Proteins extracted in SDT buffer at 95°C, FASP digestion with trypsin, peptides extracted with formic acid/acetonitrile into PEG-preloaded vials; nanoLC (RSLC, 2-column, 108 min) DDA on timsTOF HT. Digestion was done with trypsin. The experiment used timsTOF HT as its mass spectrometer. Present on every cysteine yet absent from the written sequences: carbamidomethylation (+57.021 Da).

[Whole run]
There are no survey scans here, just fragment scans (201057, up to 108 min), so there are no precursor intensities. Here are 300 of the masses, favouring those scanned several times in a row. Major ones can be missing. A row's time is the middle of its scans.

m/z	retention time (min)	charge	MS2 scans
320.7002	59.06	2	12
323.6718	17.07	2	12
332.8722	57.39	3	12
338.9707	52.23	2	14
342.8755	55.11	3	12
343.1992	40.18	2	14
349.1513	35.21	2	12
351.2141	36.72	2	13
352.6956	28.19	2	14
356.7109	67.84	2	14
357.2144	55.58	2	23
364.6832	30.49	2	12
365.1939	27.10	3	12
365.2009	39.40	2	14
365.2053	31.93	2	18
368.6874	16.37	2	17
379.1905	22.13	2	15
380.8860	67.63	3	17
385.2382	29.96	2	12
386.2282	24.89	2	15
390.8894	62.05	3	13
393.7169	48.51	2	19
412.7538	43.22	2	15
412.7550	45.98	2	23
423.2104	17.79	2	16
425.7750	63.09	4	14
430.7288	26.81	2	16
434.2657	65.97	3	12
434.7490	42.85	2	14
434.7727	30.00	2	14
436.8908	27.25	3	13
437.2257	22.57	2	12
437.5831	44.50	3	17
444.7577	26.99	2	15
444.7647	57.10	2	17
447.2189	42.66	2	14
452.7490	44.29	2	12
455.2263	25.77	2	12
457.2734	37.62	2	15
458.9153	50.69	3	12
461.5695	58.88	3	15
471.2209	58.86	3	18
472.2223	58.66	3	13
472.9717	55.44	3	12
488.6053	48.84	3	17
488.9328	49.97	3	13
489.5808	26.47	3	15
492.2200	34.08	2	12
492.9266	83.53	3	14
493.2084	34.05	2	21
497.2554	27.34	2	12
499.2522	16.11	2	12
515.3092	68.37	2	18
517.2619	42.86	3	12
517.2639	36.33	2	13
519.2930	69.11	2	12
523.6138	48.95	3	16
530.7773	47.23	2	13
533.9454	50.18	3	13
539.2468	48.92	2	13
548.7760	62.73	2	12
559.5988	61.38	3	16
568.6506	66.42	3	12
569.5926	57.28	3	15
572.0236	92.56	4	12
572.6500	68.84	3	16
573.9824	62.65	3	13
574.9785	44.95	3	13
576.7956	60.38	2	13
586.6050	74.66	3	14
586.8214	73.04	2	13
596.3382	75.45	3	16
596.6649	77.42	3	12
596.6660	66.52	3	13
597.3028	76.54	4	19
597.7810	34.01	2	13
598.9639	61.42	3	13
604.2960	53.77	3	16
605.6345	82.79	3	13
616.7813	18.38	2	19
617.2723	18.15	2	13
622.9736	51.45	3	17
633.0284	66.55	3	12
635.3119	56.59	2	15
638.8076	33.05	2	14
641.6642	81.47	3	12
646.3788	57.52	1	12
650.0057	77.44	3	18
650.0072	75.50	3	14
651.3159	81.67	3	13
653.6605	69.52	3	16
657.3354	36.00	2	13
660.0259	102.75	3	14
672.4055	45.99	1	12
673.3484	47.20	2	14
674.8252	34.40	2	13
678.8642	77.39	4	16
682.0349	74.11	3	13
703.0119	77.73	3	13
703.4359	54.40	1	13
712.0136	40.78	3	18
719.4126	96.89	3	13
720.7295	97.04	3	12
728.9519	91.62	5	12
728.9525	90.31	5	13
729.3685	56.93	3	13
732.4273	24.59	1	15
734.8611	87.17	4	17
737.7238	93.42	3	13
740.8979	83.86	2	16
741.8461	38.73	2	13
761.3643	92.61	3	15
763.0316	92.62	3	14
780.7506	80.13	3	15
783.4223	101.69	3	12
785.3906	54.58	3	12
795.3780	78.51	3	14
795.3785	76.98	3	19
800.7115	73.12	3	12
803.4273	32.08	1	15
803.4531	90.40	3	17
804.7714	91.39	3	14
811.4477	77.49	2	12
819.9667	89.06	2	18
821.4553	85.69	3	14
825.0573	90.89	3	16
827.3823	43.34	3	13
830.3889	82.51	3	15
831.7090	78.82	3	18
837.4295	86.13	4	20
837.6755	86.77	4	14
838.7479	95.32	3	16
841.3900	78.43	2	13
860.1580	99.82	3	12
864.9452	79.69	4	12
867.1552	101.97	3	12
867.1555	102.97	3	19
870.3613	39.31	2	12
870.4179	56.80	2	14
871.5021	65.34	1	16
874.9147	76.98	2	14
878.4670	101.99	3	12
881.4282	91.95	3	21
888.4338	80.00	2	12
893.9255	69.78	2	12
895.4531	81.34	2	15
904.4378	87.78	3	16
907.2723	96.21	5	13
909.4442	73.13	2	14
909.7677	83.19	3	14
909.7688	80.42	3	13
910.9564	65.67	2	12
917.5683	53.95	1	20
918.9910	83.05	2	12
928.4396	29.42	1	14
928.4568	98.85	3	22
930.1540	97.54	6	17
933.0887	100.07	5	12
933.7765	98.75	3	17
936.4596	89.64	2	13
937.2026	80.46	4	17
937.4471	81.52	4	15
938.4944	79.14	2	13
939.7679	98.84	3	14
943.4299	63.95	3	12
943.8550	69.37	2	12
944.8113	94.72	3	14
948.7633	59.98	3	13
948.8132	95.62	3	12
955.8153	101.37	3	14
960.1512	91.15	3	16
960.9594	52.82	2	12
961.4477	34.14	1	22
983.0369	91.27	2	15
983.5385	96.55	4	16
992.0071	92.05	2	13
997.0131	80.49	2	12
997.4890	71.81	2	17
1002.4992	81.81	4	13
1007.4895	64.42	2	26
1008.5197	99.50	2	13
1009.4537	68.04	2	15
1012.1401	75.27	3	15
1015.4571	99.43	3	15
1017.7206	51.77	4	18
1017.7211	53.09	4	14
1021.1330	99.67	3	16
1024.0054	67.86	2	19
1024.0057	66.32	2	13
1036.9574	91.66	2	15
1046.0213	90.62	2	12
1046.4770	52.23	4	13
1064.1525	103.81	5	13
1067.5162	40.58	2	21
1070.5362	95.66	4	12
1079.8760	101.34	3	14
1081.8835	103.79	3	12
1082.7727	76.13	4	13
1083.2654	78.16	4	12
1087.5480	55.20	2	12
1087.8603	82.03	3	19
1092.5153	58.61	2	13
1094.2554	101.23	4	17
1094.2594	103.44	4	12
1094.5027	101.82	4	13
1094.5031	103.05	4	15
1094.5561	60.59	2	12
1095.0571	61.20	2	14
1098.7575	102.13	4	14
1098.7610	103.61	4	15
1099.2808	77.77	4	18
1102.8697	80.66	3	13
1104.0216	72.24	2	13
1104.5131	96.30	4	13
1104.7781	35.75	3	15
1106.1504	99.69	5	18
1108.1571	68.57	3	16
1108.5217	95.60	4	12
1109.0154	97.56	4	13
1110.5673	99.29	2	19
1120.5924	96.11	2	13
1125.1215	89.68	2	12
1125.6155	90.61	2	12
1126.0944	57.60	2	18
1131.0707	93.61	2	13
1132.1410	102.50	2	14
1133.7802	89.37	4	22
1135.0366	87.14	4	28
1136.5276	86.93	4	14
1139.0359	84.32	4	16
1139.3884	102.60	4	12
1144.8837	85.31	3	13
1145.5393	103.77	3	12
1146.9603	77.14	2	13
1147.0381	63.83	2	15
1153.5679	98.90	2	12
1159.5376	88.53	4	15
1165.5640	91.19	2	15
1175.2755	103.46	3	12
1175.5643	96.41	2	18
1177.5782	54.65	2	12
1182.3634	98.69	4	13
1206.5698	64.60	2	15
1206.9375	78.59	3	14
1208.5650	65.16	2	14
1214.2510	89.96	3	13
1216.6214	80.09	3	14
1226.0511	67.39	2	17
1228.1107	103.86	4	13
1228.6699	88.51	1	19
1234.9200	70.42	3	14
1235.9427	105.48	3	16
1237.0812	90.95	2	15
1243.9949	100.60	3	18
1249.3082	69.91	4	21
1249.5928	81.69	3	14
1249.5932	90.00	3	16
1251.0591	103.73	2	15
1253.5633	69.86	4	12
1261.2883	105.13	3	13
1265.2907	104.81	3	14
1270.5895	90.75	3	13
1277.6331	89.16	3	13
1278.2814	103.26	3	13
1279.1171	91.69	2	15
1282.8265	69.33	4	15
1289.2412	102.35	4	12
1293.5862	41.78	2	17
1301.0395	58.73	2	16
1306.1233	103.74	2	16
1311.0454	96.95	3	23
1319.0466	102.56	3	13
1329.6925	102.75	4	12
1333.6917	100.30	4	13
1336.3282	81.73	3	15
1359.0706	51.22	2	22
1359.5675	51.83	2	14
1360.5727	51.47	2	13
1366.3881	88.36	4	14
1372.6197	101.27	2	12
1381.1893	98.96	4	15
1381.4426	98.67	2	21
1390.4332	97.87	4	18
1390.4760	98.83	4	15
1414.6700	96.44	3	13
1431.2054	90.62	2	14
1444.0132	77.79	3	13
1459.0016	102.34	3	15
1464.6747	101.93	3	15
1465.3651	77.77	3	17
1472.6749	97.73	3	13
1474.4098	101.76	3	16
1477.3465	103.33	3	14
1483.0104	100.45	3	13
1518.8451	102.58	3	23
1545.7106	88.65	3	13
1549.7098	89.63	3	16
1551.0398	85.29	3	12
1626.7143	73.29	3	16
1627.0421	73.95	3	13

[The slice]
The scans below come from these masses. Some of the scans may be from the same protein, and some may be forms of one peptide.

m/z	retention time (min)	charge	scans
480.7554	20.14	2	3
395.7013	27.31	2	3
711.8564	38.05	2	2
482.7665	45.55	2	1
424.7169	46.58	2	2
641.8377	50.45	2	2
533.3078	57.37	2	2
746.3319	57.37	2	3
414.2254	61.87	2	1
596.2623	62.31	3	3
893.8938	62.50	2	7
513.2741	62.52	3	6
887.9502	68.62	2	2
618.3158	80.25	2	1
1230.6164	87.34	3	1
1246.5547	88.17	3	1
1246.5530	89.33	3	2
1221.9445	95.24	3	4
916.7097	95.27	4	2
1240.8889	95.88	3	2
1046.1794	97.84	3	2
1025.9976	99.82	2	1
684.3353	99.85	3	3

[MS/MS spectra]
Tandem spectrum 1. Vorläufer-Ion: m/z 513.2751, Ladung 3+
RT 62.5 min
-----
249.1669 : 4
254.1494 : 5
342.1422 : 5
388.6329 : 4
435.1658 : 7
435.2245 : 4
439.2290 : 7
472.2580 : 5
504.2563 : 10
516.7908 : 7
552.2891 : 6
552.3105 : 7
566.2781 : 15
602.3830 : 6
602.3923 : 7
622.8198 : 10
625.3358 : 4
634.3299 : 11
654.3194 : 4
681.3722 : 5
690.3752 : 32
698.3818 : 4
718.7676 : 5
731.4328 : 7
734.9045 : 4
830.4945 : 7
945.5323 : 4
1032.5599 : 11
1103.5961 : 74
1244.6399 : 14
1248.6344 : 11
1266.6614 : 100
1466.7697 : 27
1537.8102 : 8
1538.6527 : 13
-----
Peptide call: ASLYASDVEDVLKK
Confidence: 0.99
Alternatives: nothing close
Peaks accounted for: y5 at 602.3830 | y6 at 731.4328 | y7 at 830.4945 | y8 at 945.5323 | y9 at 1032.5599 | y9++ at 516.7908 | y10 at 1103.5961 | y10++ at 552.3105 | y11 at 1266.6614 | y12++ at 690.3752 | y13 at 1466.7697 | b4 at 435.2245 | y11-H2O at 1248.6344 | y12-H2O++ at 681.3722 | b3-H2O at 254.1494 | prec at 1537.8102

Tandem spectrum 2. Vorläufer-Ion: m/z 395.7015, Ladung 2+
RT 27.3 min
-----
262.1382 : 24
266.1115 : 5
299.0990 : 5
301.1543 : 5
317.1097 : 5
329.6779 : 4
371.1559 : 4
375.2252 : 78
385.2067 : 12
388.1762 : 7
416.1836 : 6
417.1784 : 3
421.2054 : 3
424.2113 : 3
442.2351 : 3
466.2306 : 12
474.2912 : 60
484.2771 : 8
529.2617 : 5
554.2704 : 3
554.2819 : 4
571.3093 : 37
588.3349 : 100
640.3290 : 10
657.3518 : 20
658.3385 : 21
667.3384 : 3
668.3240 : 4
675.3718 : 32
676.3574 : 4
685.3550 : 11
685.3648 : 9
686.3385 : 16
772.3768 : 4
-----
Peptide call: DSNVLDK
Confidence: 0.99
Alternatives: nothing close
Peaks accounted for: y2 at 262.1382 | y3 at 375.2252 | y4 at 474.2912 | y5 at 588.3349 | y6 at 675.3718 | b3 at 317.1097 | b4 at 416.1836 | b5 at 529.2617 | y5-NH3 at 571.3093 | y6-H2O at 657.3518 | y6-NH3 at 658.3385 | y6-NH3++ at 329.6779 | b3-H2O at 299.0990

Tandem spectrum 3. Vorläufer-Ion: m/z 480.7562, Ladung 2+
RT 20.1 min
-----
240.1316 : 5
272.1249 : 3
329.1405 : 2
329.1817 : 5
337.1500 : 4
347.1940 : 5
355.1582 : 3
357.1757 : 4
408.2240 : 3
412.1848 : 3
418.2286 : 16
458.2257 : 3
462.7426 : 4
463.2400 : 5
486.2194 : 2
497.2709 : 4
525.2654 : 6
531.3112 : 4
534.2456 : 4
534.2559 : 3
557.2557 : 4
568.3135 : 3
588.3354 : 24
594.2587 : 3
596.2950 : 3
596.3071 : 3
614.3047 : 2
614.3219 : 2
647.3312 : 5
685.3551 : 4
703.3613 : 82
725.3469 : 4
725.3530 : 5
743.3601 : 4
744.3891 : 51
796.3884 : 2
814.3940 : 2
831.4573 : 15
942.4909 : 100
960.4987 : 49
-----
Peptide call: EKDGLAEAK
Confidence: 0.99
Alternatives: nothing close
Peaks accounted for: y3 at 347.1940 | y4 at 418.2286 | y5 at 531.3112 | y6 at 588.3354 | y7 at 703.3613 | y8 at 831.4573 | b6 at 614.3219 | b7 at 743.3601 | b8 at 814.3940 | y3-H2O at 329.1817 | y7-H2O at 685.3551 | b2-H2O at 240.1316 | b3-H2O at 355.1582 | b4-H2O at 412.1848 | b5-H2O at 525.2654 | b6-H2O at 596.3071 | b7-H2O at 725.3469 | b8-H2O at 796.3884 | prec at 960.4987 | int. AEA at 272.1249 | int. DGLA at 357.1757

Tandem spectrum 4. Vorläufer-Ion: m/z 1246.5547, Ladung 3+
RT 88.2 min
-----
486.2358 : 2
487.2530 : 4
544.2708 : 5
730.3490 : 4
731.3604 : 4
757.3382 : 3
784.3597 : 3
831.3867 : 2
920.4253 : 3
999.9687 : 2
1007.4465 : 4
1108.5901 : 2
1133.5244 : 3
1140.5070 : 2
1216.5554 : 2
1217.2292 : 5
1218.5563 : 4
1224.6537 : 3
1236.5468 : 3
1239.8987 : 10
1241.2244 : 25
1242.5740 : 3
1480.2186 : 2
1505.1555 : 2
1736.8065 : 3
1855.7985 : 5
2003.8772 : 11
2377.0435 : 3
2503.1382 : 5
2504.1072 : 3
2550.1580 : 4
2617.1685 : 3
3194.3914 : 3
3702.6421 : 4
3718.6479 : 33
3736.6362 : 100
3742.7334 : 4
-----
Peptide call: VNGNTPFDYINQGDSIFLDNSQQYSDFNGPNEK
Confidence: 0.90
Alternatives: nothing close
Peaks accounted for: y4 at 487.2530 | y5 at 544.2708 | y8 at 920.4253 | y9 at 1007.4465 | y13++ at 757.3382 | y16 at 1855.7985 | y22 at 2503.1382 | y23 at 2617.1685 | b5 at 486.2358 | b7 at 730.3490 | b28 at 3194.3914 | b11-NH3 at 1218.5563 | b23-H2O at 2550.1580

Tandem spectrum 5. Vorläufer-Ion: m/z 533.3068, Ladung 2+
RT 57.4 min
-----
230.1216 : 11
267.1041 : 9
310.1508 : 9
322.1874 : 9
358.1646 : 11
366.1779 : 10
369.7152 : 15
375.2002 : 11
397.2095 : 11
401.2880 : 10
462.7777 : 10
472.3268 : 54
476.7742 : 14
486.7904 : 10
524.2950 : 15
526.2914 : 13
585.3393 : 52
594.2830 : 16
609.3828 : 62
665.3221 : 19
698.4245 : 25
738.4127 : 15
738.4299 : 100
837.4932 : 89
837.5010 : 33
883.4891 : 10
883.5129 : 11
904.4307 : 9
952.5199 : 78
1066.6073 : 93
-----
Peptide call: LDVEHALLR
Confidence: 0.99
Alternatives: nothing close
Peaks accounted for: y3 at 401.2880 | y4 at 472.3268 | y5 at 609.3828 | y6 at 738.4299 | y6++ at 369.7152 | y7 at 837.4932 | y8 at 952.5199 | b5 at 594.2830 | b6 at 665.3221 | prec-H2O++ at 524.2950 | int. HAL at 322.1874 | int. VEH at 366.1779

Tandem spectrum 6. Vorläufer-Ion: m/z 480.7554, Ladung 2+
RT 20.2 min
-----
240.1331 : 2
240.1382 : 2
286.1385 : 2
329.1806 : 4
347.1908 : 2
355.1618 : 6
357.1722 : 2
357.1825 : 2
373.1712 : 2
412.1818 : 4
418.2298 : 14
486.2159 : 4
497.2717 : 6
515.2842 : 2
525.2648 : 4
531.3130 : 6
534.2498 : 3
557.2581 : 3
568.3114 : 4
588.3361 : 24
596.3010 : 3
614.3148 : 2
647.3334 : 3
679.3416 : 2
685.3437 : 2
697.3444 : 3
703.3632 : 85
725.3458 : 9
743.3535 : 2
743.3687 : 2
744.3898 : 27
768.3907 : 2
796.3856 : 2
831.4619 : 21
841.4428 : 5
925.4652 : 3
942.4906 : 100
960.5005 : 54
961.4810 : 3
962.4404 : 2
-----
The same precursor as scan 3 and at about the same time. Shared peaks include scan 3's b6, b7, y3, y4, y5, y6, y7 and y8.
Peptide call: EKDGLAEAK
Confidence: 0.99
Alternatives: nothing close
Peaks accounted for: y3 at 347.1908 | y4 at 418.2298 | y5 at 531.3130 | y6 at 588.3361 | y7 at 703.3632 | y8 at 831.4619 | b3 at 373.1712 | b6 at 614.3148 | b7 at 743.3535 | y3-H2O at 329.1806 | y7-H2O at 685.3437 | b2-H2O at 240.1331 | b3-H2O at 355.1618 | b4-H2O at 412.1818 | b5-H2O at 525.2648 | b6-H2O at 596.3010 | b7-H2O at 725.3458 | b8-H2O at 796.3856 | prec at 960.5005 | int. DGL at 286.1385

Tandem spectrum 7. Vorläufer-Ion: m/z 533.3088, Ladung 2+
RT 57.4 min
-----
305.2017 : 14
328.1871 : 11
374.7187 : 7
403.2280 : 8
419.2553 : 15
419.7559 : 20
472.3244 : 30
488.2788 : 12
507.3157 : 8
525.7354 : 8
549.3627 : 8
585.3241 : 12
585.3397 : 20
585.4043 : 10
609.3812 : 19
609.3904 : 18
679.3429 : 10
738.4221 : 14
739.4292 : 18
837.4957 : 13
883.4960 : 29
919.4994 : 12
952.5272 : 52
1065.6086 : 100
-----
The same precursor as scan 5 and at about the same time. Recurring here: that scan's y4, y5, y6, y7 and y8.
Peptide call: LDVEHALLR
Confidence: 0.99
Alternatives: nothing close
Peaks accounted for: y4 at 472.3244 | y5 at 609.3812 | y6 at 738.4221 | y7 at 837.4957 | y7++ at 419.2553 | y8 at 952.5272 | b3 at 328.1871 | prec at 1065.6086

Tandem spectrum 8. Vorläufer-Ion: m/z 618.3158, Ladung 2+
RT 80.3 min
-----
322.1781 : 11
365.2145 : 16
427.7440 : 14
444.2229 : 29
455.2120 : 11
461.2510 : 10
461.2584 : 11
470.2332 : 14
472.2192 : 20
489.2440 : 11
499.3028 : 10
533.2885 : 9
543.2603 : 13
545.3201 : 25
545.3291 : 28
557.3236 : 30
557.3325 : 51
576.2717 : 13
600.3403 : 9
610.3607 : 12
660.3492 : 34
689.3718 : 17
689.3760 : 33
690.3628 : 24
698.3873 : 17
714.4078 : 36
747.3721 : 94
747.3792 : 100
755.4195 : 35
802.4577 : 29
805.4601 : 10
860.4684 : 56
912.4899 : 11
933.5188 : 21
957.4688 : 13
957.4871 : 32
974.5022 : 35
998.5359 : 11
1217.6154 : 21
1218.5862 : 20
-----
Peptide call: GGFNLSDWALR
Confidence: 0.95
Alternatives: nothing close
Peaks accounted for: y4 at 545.3201 | y5 at 660.3492 | y6 at 747.3792 | y7 at 860.4684 | y8 at 974.5022 | b5 at 489.2440 | b6 at 576.2717 | y8-NH3 at 957.4871 | b5-NH3 at 472.2192 | a5 at 461.2510

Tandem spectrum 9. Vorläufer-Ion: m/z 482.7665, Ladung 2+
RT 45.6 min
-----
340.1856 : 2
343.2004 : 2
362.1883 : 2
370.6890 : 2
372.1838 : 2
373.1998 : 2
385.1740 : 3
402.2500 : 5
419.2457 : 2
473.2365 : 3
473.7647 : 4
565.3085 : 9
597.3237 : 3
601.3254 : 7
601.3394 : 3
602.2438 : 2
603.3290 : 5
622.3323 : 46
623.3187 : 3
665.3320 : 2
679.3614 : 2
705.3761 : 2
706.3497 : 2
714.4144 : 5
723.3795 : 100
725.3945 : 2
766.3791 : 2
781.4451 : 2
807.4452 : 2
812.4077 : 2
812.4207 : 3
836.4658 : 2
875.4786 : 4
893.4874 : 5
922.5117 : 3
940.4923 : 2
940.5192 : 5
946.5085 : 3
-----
Peptide call: AGITGYNIR
Confidence: 0.99
Alternatives: nothing close
Peaks accounted for: y3 at 402.2500 | y4 at 565.3085 | y5 at 622.3323 | y6 at 723.3795 | y6++ at 362.1883 | y7 at 836.4658 | y8 at 893.4874 | b4 at 343.2004 | y6-H2O at 705.3761 | y6-NH3 at 706.3497 | y8-H2O at 875.4786 | prec-H2O++ at 473.7647

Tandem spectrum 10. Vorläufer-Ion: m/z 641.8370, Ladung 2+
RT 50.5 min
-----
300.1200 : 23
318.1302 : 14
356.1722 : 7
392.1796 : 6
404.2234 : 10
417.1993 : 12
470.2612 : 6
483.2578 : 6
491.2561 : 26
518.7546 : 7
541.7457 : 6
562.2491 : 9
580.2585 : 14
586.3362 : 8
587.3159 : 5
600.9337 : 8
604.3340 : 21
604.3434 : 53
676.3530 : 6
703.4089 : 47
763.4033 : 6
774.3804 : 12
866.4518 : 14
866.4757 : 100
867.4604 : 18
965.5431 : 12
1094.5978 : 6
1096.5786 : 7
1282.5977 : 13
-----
Peptide call: TSEVYVLSQTR
Confidence: 0.99
Alternatives: nothing close
Peaks accounted for: y3 at 404.2234 | y4 at 491.2561 | y5 at 604.3434 | y6 at 703.4089 | y7 at 866.4757 | y8 at 965.5431 | y9 at 1094.5978 | b3 at 318.1302 | b4 at 417.1993 | b5 at 580.2585 | y5-H2O at 586.3362 | y5-NH3 at 587.3159 | b3-H2O at 300.1200 | b5-H2O at 562.2491 | int. EVY at 392.1796

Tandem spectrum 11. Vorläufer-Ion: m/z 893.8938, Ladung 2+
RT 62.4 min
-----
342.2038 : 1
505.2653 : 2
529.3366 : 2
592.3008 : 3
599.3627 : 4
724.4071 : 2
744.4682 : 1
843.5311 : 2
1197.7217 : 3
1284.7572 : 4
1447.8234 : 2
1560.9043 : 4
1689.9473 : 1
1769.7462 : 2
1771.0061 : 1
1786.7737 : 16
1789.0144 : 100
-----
Peptide call: VGLENYLQSHMHEDD
Confidence: 0.60
Alternatives: nothing close
Peaks accounted for: prec at 1786.7737

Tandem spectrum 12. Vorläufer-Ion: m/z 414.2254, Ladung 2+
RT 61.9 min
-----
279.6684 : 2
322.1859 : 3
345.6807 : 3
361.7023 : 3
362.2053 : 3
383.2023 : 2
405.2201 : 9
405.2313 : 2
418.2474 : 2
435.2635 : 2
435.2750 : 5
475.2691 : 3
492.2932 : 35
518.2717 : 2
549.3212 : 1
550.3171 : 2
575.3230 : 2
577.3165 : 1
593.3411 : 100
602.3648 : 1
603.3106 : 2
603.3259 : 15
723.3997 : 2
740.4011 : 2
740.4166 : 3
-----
Peptide call: SFTGLFR
Confidence: 0.95
Alternatives: nothing close
Peaks accounted for: y2 at 322.1859 | y3 at 435.2750 | y4 at 492.2932 | y5 at 593.3411 | y6 at 740.4166 | y3-NH3 at 418.2474 | y4-NH3 at 475.2691 | y5-H2O at 575.3230 | y6-H2O++ at 361.7023 | prec-H2O++ at 405.2201

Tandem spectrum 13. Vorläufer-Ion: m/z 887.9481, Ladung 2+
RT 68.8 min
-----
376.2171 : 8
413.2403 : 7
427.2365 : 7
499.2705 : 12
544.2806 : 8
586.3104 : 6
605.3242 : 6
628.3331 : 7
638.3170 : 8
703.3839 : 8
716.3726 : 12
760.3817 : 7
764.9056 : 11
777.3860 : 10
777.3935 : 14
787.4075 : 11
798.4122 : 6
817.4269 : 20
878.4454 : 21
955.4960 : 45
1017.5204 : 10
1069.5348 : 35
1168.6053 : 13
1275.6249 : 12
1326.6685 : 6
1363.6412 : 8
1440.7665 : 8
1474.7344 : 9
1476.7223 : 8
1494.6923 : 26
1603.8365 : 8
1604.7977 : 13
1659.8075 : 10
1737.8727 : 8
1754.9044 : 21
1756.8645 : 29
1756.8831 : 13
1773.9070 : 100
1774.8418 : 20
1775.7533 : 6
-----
Peptide call: LWAQPEVATAMATAGEK with an M+1 precursor
Confidence: 0.35
Alternatives: AATGQSPRAGTAPATFDR 0.20
Peaks accounted for (best match): y13 at 1275.6249 | y13++ at 638.3170 | y15 at 1474.7344 | b4 at 499.2705 | prec-H2O++ at 878.4454

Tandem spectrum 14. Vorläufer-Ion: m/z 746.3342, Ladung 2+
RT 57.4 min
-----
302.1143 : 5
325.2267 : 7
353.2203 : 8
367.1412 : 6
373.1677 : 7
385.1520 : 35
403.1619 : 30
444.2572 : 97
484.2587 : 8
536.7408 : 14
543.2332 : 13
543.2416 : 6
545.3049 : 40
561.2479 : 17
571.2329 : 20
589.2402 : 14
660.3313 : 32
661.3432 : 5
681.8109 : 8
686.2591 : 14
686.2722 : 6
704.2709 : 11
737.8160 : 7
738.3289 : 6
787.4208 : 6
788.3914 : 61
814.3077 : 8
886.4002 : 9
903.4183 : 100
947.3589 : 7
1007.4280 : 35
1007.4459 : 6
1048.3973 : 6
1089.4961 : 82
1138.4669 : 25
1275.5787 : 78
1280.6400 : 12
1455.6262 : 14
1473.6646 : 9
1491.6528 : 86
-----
Peptide call: ESWWDQDTPATR
Confidence: 0.99
Alternatives: nothing close
Peaks accounted for: y4 at 444.2572 | y5 at 545.3049 | y6 at 660.3313 | y7 at 788.3914 | y8 at 903.4183 | y9 at 1089.4961 | y10 at 1275.5787 | y11++ at 681.8109 | b3 at 403.1619 | b4 at 589.2402 | b5 at 704.2709 | b7 at 947.3589 | b8 at 1048.3973 | y8-NH3 at 886.4002 | y9-NH3++ at 536.7408 | b3-H2O at 385.1520 | b4-H2O at 571.2329 | b5-H2O at 686.2591 | a4 at 561.2479 | prec-NH3++ at 737.8160 | prec at 1491.6528 | int. WD at 302.1143 | int. WW at 373.1677

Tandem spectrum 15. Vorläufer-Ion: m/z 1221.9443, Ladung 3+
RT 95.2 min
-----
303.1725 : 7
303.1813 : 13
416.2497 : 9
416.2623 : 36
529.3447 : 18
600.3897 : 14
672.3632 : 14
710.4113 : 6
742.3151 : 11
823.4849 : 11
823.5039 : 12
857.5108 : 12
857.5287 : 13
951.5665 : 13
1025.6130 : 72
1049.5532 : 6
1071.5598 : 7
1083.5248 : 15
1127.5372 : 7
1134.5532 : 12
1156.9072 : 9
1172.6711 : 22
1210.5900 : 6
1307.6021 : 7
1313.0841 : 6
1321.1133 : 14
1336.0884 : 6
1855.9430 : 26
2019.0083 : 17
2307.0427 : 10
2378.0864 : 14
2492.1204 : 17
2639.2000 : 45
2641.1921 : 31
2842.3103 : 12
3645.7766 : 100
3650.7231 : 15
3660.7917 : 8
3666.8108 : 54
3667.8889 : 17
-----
Peptide call: VVPVDLSLGAGNTSTSGCEAEDFANFPAGSIALIQR
Confidence: 0.90
Alternatives: nothing close
Peaks accounted for: y2 at 303.1813 | y3 at 416.2623 | y4 at 529.3447 | y5 at 600.3897 | y8 at 857.5287 | y10 at 1025.6130 | y11 at 1172.6711 | y20++ at 1083.5248 | b7 at 710.4113 | b8 at 823.4849 | b10 at 951.5665 | b23 at 2307.0427 | b24 at 2378.0864 | b25 at 2492.1204 | b26 at 2639.2000

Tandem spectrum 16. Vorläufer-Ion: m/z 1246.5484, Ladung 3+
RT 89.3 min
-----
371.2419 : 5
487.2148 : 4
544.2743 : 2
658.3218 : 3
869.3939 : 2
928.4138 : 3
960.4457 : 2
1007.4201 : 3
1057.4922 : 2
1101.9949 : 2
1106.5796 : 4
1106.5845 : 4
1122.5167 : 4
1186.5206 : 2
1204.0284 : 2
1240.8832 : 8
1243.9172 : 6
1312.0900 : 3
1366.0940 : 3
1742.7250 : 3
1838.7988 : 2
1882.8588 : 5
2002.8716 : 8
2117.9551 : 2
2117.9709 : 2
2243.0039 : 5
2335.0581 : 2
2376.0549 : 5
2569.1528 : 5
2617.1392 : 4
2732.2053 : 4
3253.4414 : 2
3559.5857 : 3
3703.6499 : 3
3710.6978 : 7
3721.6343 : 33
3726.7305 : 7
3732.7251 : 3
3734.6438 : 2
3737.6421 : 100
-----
Peptide call: VNGNTPFDYINQGDSIFLDNSQQYSDFNGPNEK
Confidence: 0.60
Alternatives: nothing close
Peaks accounted for: y5 at 544.2743 | y6 at 658.3218 | y15 at 1742.7250 | y16++ at 928.4138 | y17 at 2002.8716 | y19++ at 1101.9949 | y23 at 2617.1392 | b17 at 1882.8588 | y16-NH3 at 1838.7988 | prec-NH3+++ at 1240.8832 | prec at 3737.6421

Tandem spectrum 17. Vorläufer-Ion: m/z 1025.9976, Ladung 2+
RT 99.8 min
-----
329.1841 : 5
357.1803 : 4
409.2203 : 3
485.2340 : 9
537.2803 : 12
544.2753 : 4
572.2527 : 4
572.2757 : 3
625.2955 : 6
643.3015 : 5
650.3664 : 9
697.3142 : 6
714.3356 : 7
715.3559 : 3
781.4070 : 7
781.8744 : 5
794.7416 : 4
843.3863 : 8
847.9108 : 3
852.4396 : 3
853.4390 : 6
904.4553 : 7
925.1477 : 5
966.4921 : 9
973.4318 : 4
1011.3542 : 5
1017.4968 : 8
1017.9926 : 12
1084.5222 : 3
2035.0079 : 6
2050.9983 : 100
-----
Peptide call: NELQSAAEELNAMLQYAR
Confidence: 0.99
Alternatives: nothing close
Peaks accounted for: y3 at 409.2203 | y4 at 537.2803 | y5 at 650.3664 | y6 at 781.4070 | y7 at 852.4396 | y8 at 966.4921 | y15++ at 847.9108 | y16++ at 904.4553 | b3 at 357.1803 | b4 at 485.2340 | b5 at 572.2757 | b6 at 643.3015 | b7 at 714.3356 | b8 at 843.3863 | b6-H2O at 625.2955 | b7-NH3 at 697.3142 | a3 at 329.1841 | a5 at 544.2753 | prec-NH3++ at 1017.4968 | prec at 2050.9983 | prec-NH3++ M+1 at 1017.9926

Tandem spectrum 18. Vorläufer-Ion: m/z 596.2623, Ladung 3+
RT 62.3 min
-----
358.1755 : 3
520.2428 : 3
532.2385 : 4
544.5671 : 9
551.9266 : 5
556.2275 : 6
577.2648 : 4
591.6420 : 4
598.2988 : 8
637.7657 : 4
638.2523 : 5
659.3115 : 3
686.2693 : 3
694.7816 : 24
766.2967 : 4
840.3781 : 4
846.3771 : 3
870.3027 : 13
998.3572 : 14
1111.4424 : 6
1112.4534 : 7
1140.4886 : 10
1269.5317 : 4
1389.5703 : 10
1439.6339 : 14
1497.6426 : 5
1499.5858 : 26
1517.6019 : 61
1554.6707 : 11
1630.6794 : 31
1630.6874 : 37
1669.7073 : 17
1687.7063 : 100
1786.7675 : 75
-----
Peptide call: VGLENYLQSHMHEDD
Confidence: 0.99
Alternatives: nothing close
Peaks accounted for: y7 at 870.3027 | y8 at 998.3572 | y9 at 1111.4424 | y9++ at 556.2275 | y10++ at 637.7657 | y11++ at 694.7816 | y12 at 1517.6019 | y13 at 1630.6794 | y14 at 1687.7063 | y11-NH3++ at 686.2693 | y12-H2O at 1499.5858 | y14-H2O at 1669.7073 | b6-NH3 at 659.3115 | prec at 1786.7675 | int. LENY at 520.2428 | y9 M+1 at 1112.4534

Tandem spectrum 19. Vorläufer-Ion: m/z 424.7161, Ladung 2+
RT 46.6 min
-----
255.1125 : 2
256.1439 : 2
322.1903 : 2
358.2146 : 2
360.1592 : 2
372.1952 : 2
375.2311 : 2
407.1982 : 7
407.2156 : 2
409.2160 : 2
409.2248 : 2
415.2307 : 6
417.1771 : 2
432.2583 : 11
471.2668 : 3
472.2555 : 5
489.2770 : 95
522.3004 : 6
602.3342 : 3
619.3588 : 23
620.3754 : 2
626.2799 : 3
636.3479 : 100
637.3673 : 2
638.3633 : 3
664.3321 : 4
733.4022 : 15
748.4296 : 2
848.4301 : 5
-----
Peptide call: DPFGGSLR
Confidence: 0.99
Alternatives: nothing close
Peaks accounted for: y3 at 375.2311 | y4 at 432.2583 | y5 at 489.2770 | y6 at 636.3479 | y7 at 733.4022 | b3 at 360.1592 | b4 at 417.1771 | y3-NH3 at 358.2146 | y4-NH3 at 415.2307 | y5-H2O at 471.2668 | y5-NH3 at 472.2555 | prec at 848.4301

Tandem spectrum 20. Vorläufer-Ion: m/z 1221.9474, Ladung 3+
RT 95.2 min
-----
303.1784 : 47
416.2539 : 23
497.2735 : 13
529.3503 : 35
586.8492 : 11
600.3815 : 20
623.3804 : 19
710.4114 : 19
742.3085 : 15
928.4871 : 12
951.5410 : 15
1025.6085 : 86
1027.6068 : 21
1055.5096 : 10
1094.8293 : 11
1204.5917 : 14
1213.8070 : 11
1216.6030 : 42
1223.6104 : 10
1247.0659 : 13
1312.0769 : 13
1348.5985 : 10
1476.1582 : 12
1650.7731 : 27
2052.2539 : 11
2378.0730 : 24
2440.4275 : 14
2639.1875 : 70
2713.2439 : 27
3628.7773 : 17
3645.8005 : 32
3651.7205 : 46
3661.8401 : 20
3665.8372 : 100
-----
The same precursor as scan 15 and at about the same time. Recurring here: that scan's b7, b24, b26, y2, y3, y4, y5 and y10.
Peptide call: VVPVDLSLGAGNTSTSGCEAEDFANFPAGSIALIQR
Confidence: 0.90
Alternatives: nothing close
Peaks accounted for: y2 at 303.1784 | y3 at 416.2539 | y4 at 529.3503 | y5 at 600.3815 | y10 at 1025.6085 | y11++ at 586.8492 | y26 at 2713.2439 | b6 at 623.3804 | b7 at 710.4114 | b10 at 951.5410 | b24 at 2378.0730 | b26 at 2639.1875 | y26-NH3++ at 1348.5985 | int. PAGSIA at 497.2735

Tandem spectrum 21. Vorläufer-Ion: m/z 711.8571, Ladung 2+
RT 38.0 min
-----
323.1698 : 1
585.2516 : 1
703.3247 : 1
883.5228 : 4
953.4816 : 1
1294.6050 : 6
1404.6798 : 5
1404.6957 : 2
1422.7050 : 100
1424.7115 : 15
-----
Peptide call: KPDEDKPGFFSR
Confidence: 0.90
Alternatives: nothing close
Peaks accounted for: y8 at 953.4816 | y11 at 1294.6050 | b5 at 585.2516 | b3-H2O at 323.1698 | prec at 1422.7050

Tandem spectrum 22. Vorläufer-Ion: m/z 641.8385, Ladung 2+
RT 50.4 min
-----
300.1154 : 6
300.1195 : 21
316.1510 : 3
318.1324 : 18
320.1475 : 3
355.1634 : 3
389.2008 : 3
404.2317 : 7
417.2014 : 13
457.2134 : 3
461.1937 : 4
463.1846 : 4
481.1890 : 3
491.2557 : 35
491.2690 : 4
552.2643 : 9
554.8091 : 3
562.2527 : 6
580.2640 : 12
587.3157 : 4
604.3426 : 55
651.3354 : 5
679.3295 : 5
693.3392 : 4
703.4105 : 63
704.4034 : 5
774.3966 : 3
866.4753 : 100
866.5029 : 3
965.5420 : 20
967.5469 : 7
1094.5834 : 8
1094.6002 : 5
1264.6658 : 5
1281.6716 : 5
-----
Same precursor as scan 10 and at about the same time. The peaks in common include that scan's b5, y3, y4, y5, y6, y7, y8 and y9.
Peptide call: TSEVYVLSQTR
Confidence: 0.99
Alternatives: nothing close
Peaks accounted for: y3 at 404.2317 | y4 at 491.2557 | y5 at 604.3426 | y6 at 703.4105 | y7 at 866.4753 | y8 at 965.5420 | y9 at 1094.5834 | b3 at 318.1324 | b4 at 417.2014 | b5 at 580.2640 | b6 at 679.3295 | y5-NH3 at 587.3157 | b3-H2O at 300.1195 | b5-H2O at 562.2527 | b7-H2O at 774.3966 | a4 at 389.2008 | a5 at 552.2643 | a6 at 651.3354 | int. SEV at 316.1510

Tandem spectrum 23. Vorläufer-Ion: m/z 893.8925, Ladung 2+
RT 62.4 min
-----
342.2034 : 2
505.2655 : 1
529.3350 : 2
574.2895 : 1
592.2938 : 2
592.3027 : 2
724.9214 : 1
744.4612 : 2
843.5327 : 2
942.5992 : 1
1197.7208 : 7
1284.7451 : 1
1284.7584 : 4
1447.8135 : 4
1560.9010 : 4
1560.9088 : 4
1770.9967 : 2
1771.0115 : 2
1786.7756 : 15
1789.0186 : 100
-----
Peptide call: VGLENYLQSHMHEDD
Confidence: 0.60
Alternatives: nothing close
Peaks accounted for: prec at 1786.7756

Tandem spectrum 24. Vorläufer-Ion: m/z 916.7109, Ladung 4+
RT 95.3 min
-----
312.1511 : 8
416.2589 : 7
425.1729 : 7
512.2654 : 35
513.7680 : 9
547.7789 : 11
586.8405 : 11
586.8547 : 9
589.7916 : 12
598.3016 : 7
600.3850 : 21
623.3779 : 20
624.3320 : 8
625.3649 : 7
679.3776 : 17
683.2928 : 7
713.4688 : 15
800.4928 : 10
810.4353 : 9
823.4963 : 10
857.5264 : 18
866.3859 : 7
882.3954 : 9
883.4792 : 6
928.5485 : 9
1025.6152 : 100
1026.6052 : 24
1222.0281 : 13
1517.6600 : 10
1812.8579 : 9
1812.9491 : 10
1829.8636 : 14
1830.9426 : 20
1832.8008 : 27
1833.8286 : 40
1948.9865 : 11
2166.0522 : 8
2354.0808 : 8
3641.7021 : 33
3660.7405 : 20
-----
The same neutral mass as scan 15, at another charge and at about the same time. Shared peaks include that scan's b8, y3, y5, y8 and y10.
Peptide call: VVPVDLSLGAGNTSTSGCEAEDFANFPAGSIALIQR
Confidence: 0.90
Alternatives: nothing close
Peaks accounted for: y3 at 416.2589 | y5 at 600.3850 | y6 at 713.4688 | y7 at 800.4928 | y8 at 857.5264 | y9 at 928.5485 | y10 at 1025.6152 | y11++ at 586.8405 | y13++ at 679.3776 | y15++ at 810.4353 | y18 at 1948.9865 | y20 at 2166.0522 | y22 at 2354.0808 | b6 at 623.3779 | b8 at 823.4963

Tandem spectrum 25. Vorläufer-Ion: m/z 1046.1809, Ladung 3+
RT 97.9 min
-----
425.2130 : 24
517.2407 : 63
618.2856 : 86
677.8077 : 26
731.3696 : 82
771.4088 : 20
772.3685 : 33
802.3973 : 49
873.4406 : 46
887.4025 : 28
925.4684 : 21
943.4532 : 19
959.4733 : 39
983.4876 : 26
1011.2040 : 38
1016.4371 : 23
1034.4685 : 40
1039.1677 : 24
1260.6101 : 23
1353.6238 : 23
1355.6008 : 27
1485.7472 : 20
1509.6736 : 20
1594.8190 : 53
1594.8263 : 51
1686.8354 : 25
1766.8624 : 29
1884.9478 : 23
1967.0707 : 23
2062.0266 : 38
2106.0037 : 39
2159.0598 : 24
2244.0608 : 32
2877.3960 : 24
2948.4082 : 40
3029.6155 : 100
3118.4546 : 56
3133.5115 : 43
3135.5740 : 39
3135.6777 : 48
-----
Peptide call: VNAQDMLDFFATPAAGQTQVASAALTQQAGN
Confidence: 0.90
Alternatives: nothing close
Peaks accounted for: y5 at 517.2407 | y6 at 618.2856 | y7 at 731.3696 | y8 at 802.3973 | y9 at 873.4406 | y18 at 1686.8354 | y20 at 1884.9478 | b7 at 772.3685 | b8 at 887.4025 | b9 at 1034.4685 | b12 at 1353.6238 | b20 at 2106.0037 | y10-NH3 at 943.4532 | y19-NH3 at 1766.8624 | b9-H2O at 1016.4371 | b21-H2O at 2159.0598 | int. PAAGQ at 425.2130

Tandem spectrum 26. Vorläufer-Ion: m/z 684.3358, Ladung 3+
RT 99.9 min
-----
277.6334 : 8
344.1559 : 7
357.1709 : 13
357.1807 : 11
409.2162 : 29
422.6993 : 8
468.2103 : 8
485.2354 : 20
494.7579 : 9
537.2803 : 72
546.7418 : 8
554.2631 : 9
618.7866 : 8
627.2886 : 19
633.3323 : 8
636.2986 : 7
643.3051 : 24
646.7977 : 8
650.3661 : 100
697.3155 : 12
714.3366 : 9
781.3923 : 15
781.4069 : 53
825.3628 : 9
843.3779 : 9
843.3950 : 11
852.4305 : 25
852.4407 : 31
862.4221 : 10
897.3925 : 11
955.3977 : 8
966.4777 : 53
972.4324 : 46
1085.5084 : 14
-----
The same neutral mass as scan 17, at another charge and at about the same time. Recurring here: scan 17's b7, b8, y3, y4, y5, y6, y7 and y8.
Peptide call: NELQSAAEELNAMLQYAR
Confidence: 0.99
Alternatives: nothing close
Peaks accounted for: y3 at 409.2162 | y4 at 537.2803 | y5 at 650.3661 | y6 at 781.4069 | y7 at 852.4407 | y8 at 966.4777 | b3 at 357.1807 | b4 at 485.2354 | b6 at 643.3051 | b7 at 714.3366 | b8 at 843.3779 | b9 at 972.4324 | b10 at 1085.5084 | y5-NH3 at 633.3323 | b4-NH3 at 468.2103 | b5-H2O at 554.2631 | b7-NH3 at 697.3155 | b8-H2O at 825.3628 | b9-NH3 at 955.3977

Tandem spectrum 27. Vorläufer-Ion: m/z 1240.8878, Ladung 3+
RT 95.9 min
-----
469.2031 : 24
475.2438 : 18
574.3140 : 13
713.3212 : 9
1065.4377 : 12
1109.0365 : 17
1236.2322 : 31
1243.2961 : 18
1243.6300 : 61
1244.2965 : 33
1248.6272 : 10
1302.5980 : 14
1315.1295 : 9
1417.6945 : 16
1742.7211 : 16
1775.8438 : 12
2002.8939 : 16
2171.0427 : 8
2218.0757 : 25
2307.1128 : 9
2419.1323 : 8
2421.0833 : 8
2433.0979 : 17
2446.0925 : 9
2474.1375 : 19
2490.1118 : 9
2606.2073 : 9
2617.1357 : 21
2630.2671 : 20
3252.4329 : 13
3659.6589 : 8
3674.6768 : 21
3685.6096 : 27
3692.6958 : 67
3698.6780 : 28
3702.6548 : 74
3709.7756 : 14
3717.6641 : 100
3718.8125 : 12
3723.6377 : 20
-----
Peptide call: VN(-17.03)GNTPFDYINQGDSIFLDNSQQYSDFNGPNEK
Confidence: 0.20
Alternatives: VNGN(-17.03)TPFDYINQGDSIFLDNSQQYSDFNGPNEK 0.20
Peaks accounted for (best match): y15 at 1742.7211 | y23 at 2617.1357 | y28 at 3252.4329 | b5 at 469.2031 | b7 at 713.3212

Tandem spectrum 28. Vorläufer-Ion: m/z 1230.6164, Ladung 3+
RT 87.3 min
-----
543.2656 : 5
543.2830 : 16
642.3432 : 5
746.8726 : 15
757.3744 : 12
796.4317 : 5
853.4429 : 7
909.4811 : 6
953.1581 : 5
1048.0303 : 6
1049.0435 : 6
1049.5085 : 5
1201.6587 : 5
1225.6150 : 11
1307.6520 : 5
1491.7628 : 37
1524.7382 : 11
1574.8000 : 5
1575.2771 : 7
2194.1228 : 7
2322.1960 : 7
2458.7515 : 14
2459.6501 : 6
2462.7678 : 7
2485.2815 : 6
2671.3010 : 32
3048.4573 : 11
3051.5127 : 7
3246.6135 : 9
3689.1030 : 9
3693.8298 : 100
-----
Peptide call: DTGGLVVDYVGEYQVNYLNVPQASGDHPEITALR
Confidence: 0.90
Alternatives: nothing close
Peaks accounted for: y14 at 1491.7628 | y17++ at 909.4811 | y19++ at 1048.0303 | y20 at 2194.1228 | y21 at 2322.1960 | y22 at 2485.2815 | y23++ at 1307.6520 | y24 at 2671.3010 | y27 at 3048.4573 | y27++ at 1524.7382 | y29 at 3246.6135 | b6 at 543.2830 | b7 at 642.3432 | b8 at 757.3744

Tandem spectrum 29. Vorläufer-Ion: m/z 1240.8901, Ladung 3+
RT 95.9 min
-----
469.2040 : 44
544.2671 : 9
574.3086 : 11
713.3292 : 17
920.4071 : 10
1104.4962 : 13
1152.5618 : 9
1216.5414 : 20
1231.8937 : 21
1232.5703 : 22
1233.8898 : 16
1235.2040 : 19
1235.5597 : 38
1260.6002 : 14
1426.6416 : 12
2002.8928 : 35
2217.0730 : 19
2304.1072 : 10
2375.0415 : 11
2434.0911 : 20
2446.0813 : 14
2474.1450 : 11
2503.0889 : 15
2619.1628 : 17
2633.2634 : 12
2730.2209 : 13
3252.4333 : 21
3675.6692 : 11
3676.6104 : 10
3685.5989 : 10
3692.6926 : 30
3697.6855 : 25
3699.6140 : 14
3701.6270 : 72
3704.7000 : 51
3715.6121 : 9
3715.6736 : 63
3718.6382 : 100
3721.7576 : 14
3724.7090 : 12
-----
Peptide call: VN(-17.03)GNTPFDYINQGDSIFLDNSQQYSDFNGPNEK
Confidence: 0.20
Alternatives: VNGN(-17.03)TPFDYINQGDSIFLDNSQQYSDFNGPNEK 0.20
Peaks accounted for (best match): y5 at 544.2671 | y8 at 920.4071 | y17 at 2002.8928 | y21 at 2375.0415 | y22 at 2503.0889 | y24 at 2730.2209 | y28 at 3252.4333 | b5 at 469.2040 | b7 at 713.3292 | b10 at 1104.4962 | prec-NH3+++ at 1235.2040

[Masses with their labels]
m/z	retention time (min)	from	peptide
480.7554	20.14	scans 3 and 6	EKDGLAEAK
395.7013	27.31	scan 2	DSNVLDK
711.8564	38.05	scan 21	KPDEDKPGFFSR
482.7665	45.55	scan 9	AGITGYNIR
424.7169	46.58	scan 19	DPFGGSLR
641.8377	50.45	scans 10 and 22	TSEVYVLSQTR
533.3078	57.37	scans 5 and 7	LDVEHALLR
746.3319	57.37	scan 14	ESWWDQDTPATR
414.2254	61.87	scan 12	SFTGLFR
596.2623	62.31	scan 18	VGLENYLQSHMHEDD
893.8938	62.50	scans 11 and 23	VGLENYLQSHMHEDD (uncertain)
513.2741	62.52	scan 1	ASLYASDVEDVLKK
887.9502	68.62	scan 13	LWAQPEVATAMATAGEK with an M+1 precursor (only a guess)
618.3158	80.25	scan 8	GGFNLSDWALR
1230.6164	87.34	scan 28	DTGGLVVDYVGEYQVNYLNVPQASGDHPEITALR
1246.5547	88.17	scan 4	VNGNTPFDYINQGDSIFLDNSQQYSDFNGPNEK
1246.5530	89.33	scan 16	VNGNTPFDYINQGDSIFLDNSQQYSDFNGPNEK (uncertain)
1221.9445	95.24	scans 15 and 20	VVPVDLSLGAGNTSTSGCEAEDFANFPAGSIALIQR
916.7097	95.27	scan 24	VVPVDLSLGAGNTSTSGCEAEDFANFPAGSIALIQR
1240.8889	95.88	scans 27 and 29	VN(-17.03)GNTPFDYINQGDSIFLDNSQQYSDFNGPNEK (only a guess)
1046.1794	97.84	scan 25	VNAQDMLDFFATPAAGQTQVASAALTQQAGN
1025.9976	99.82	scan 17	NELQSAAEELNAMLQYAR
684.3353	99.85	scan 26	NELQSAAEELNAMLQYAR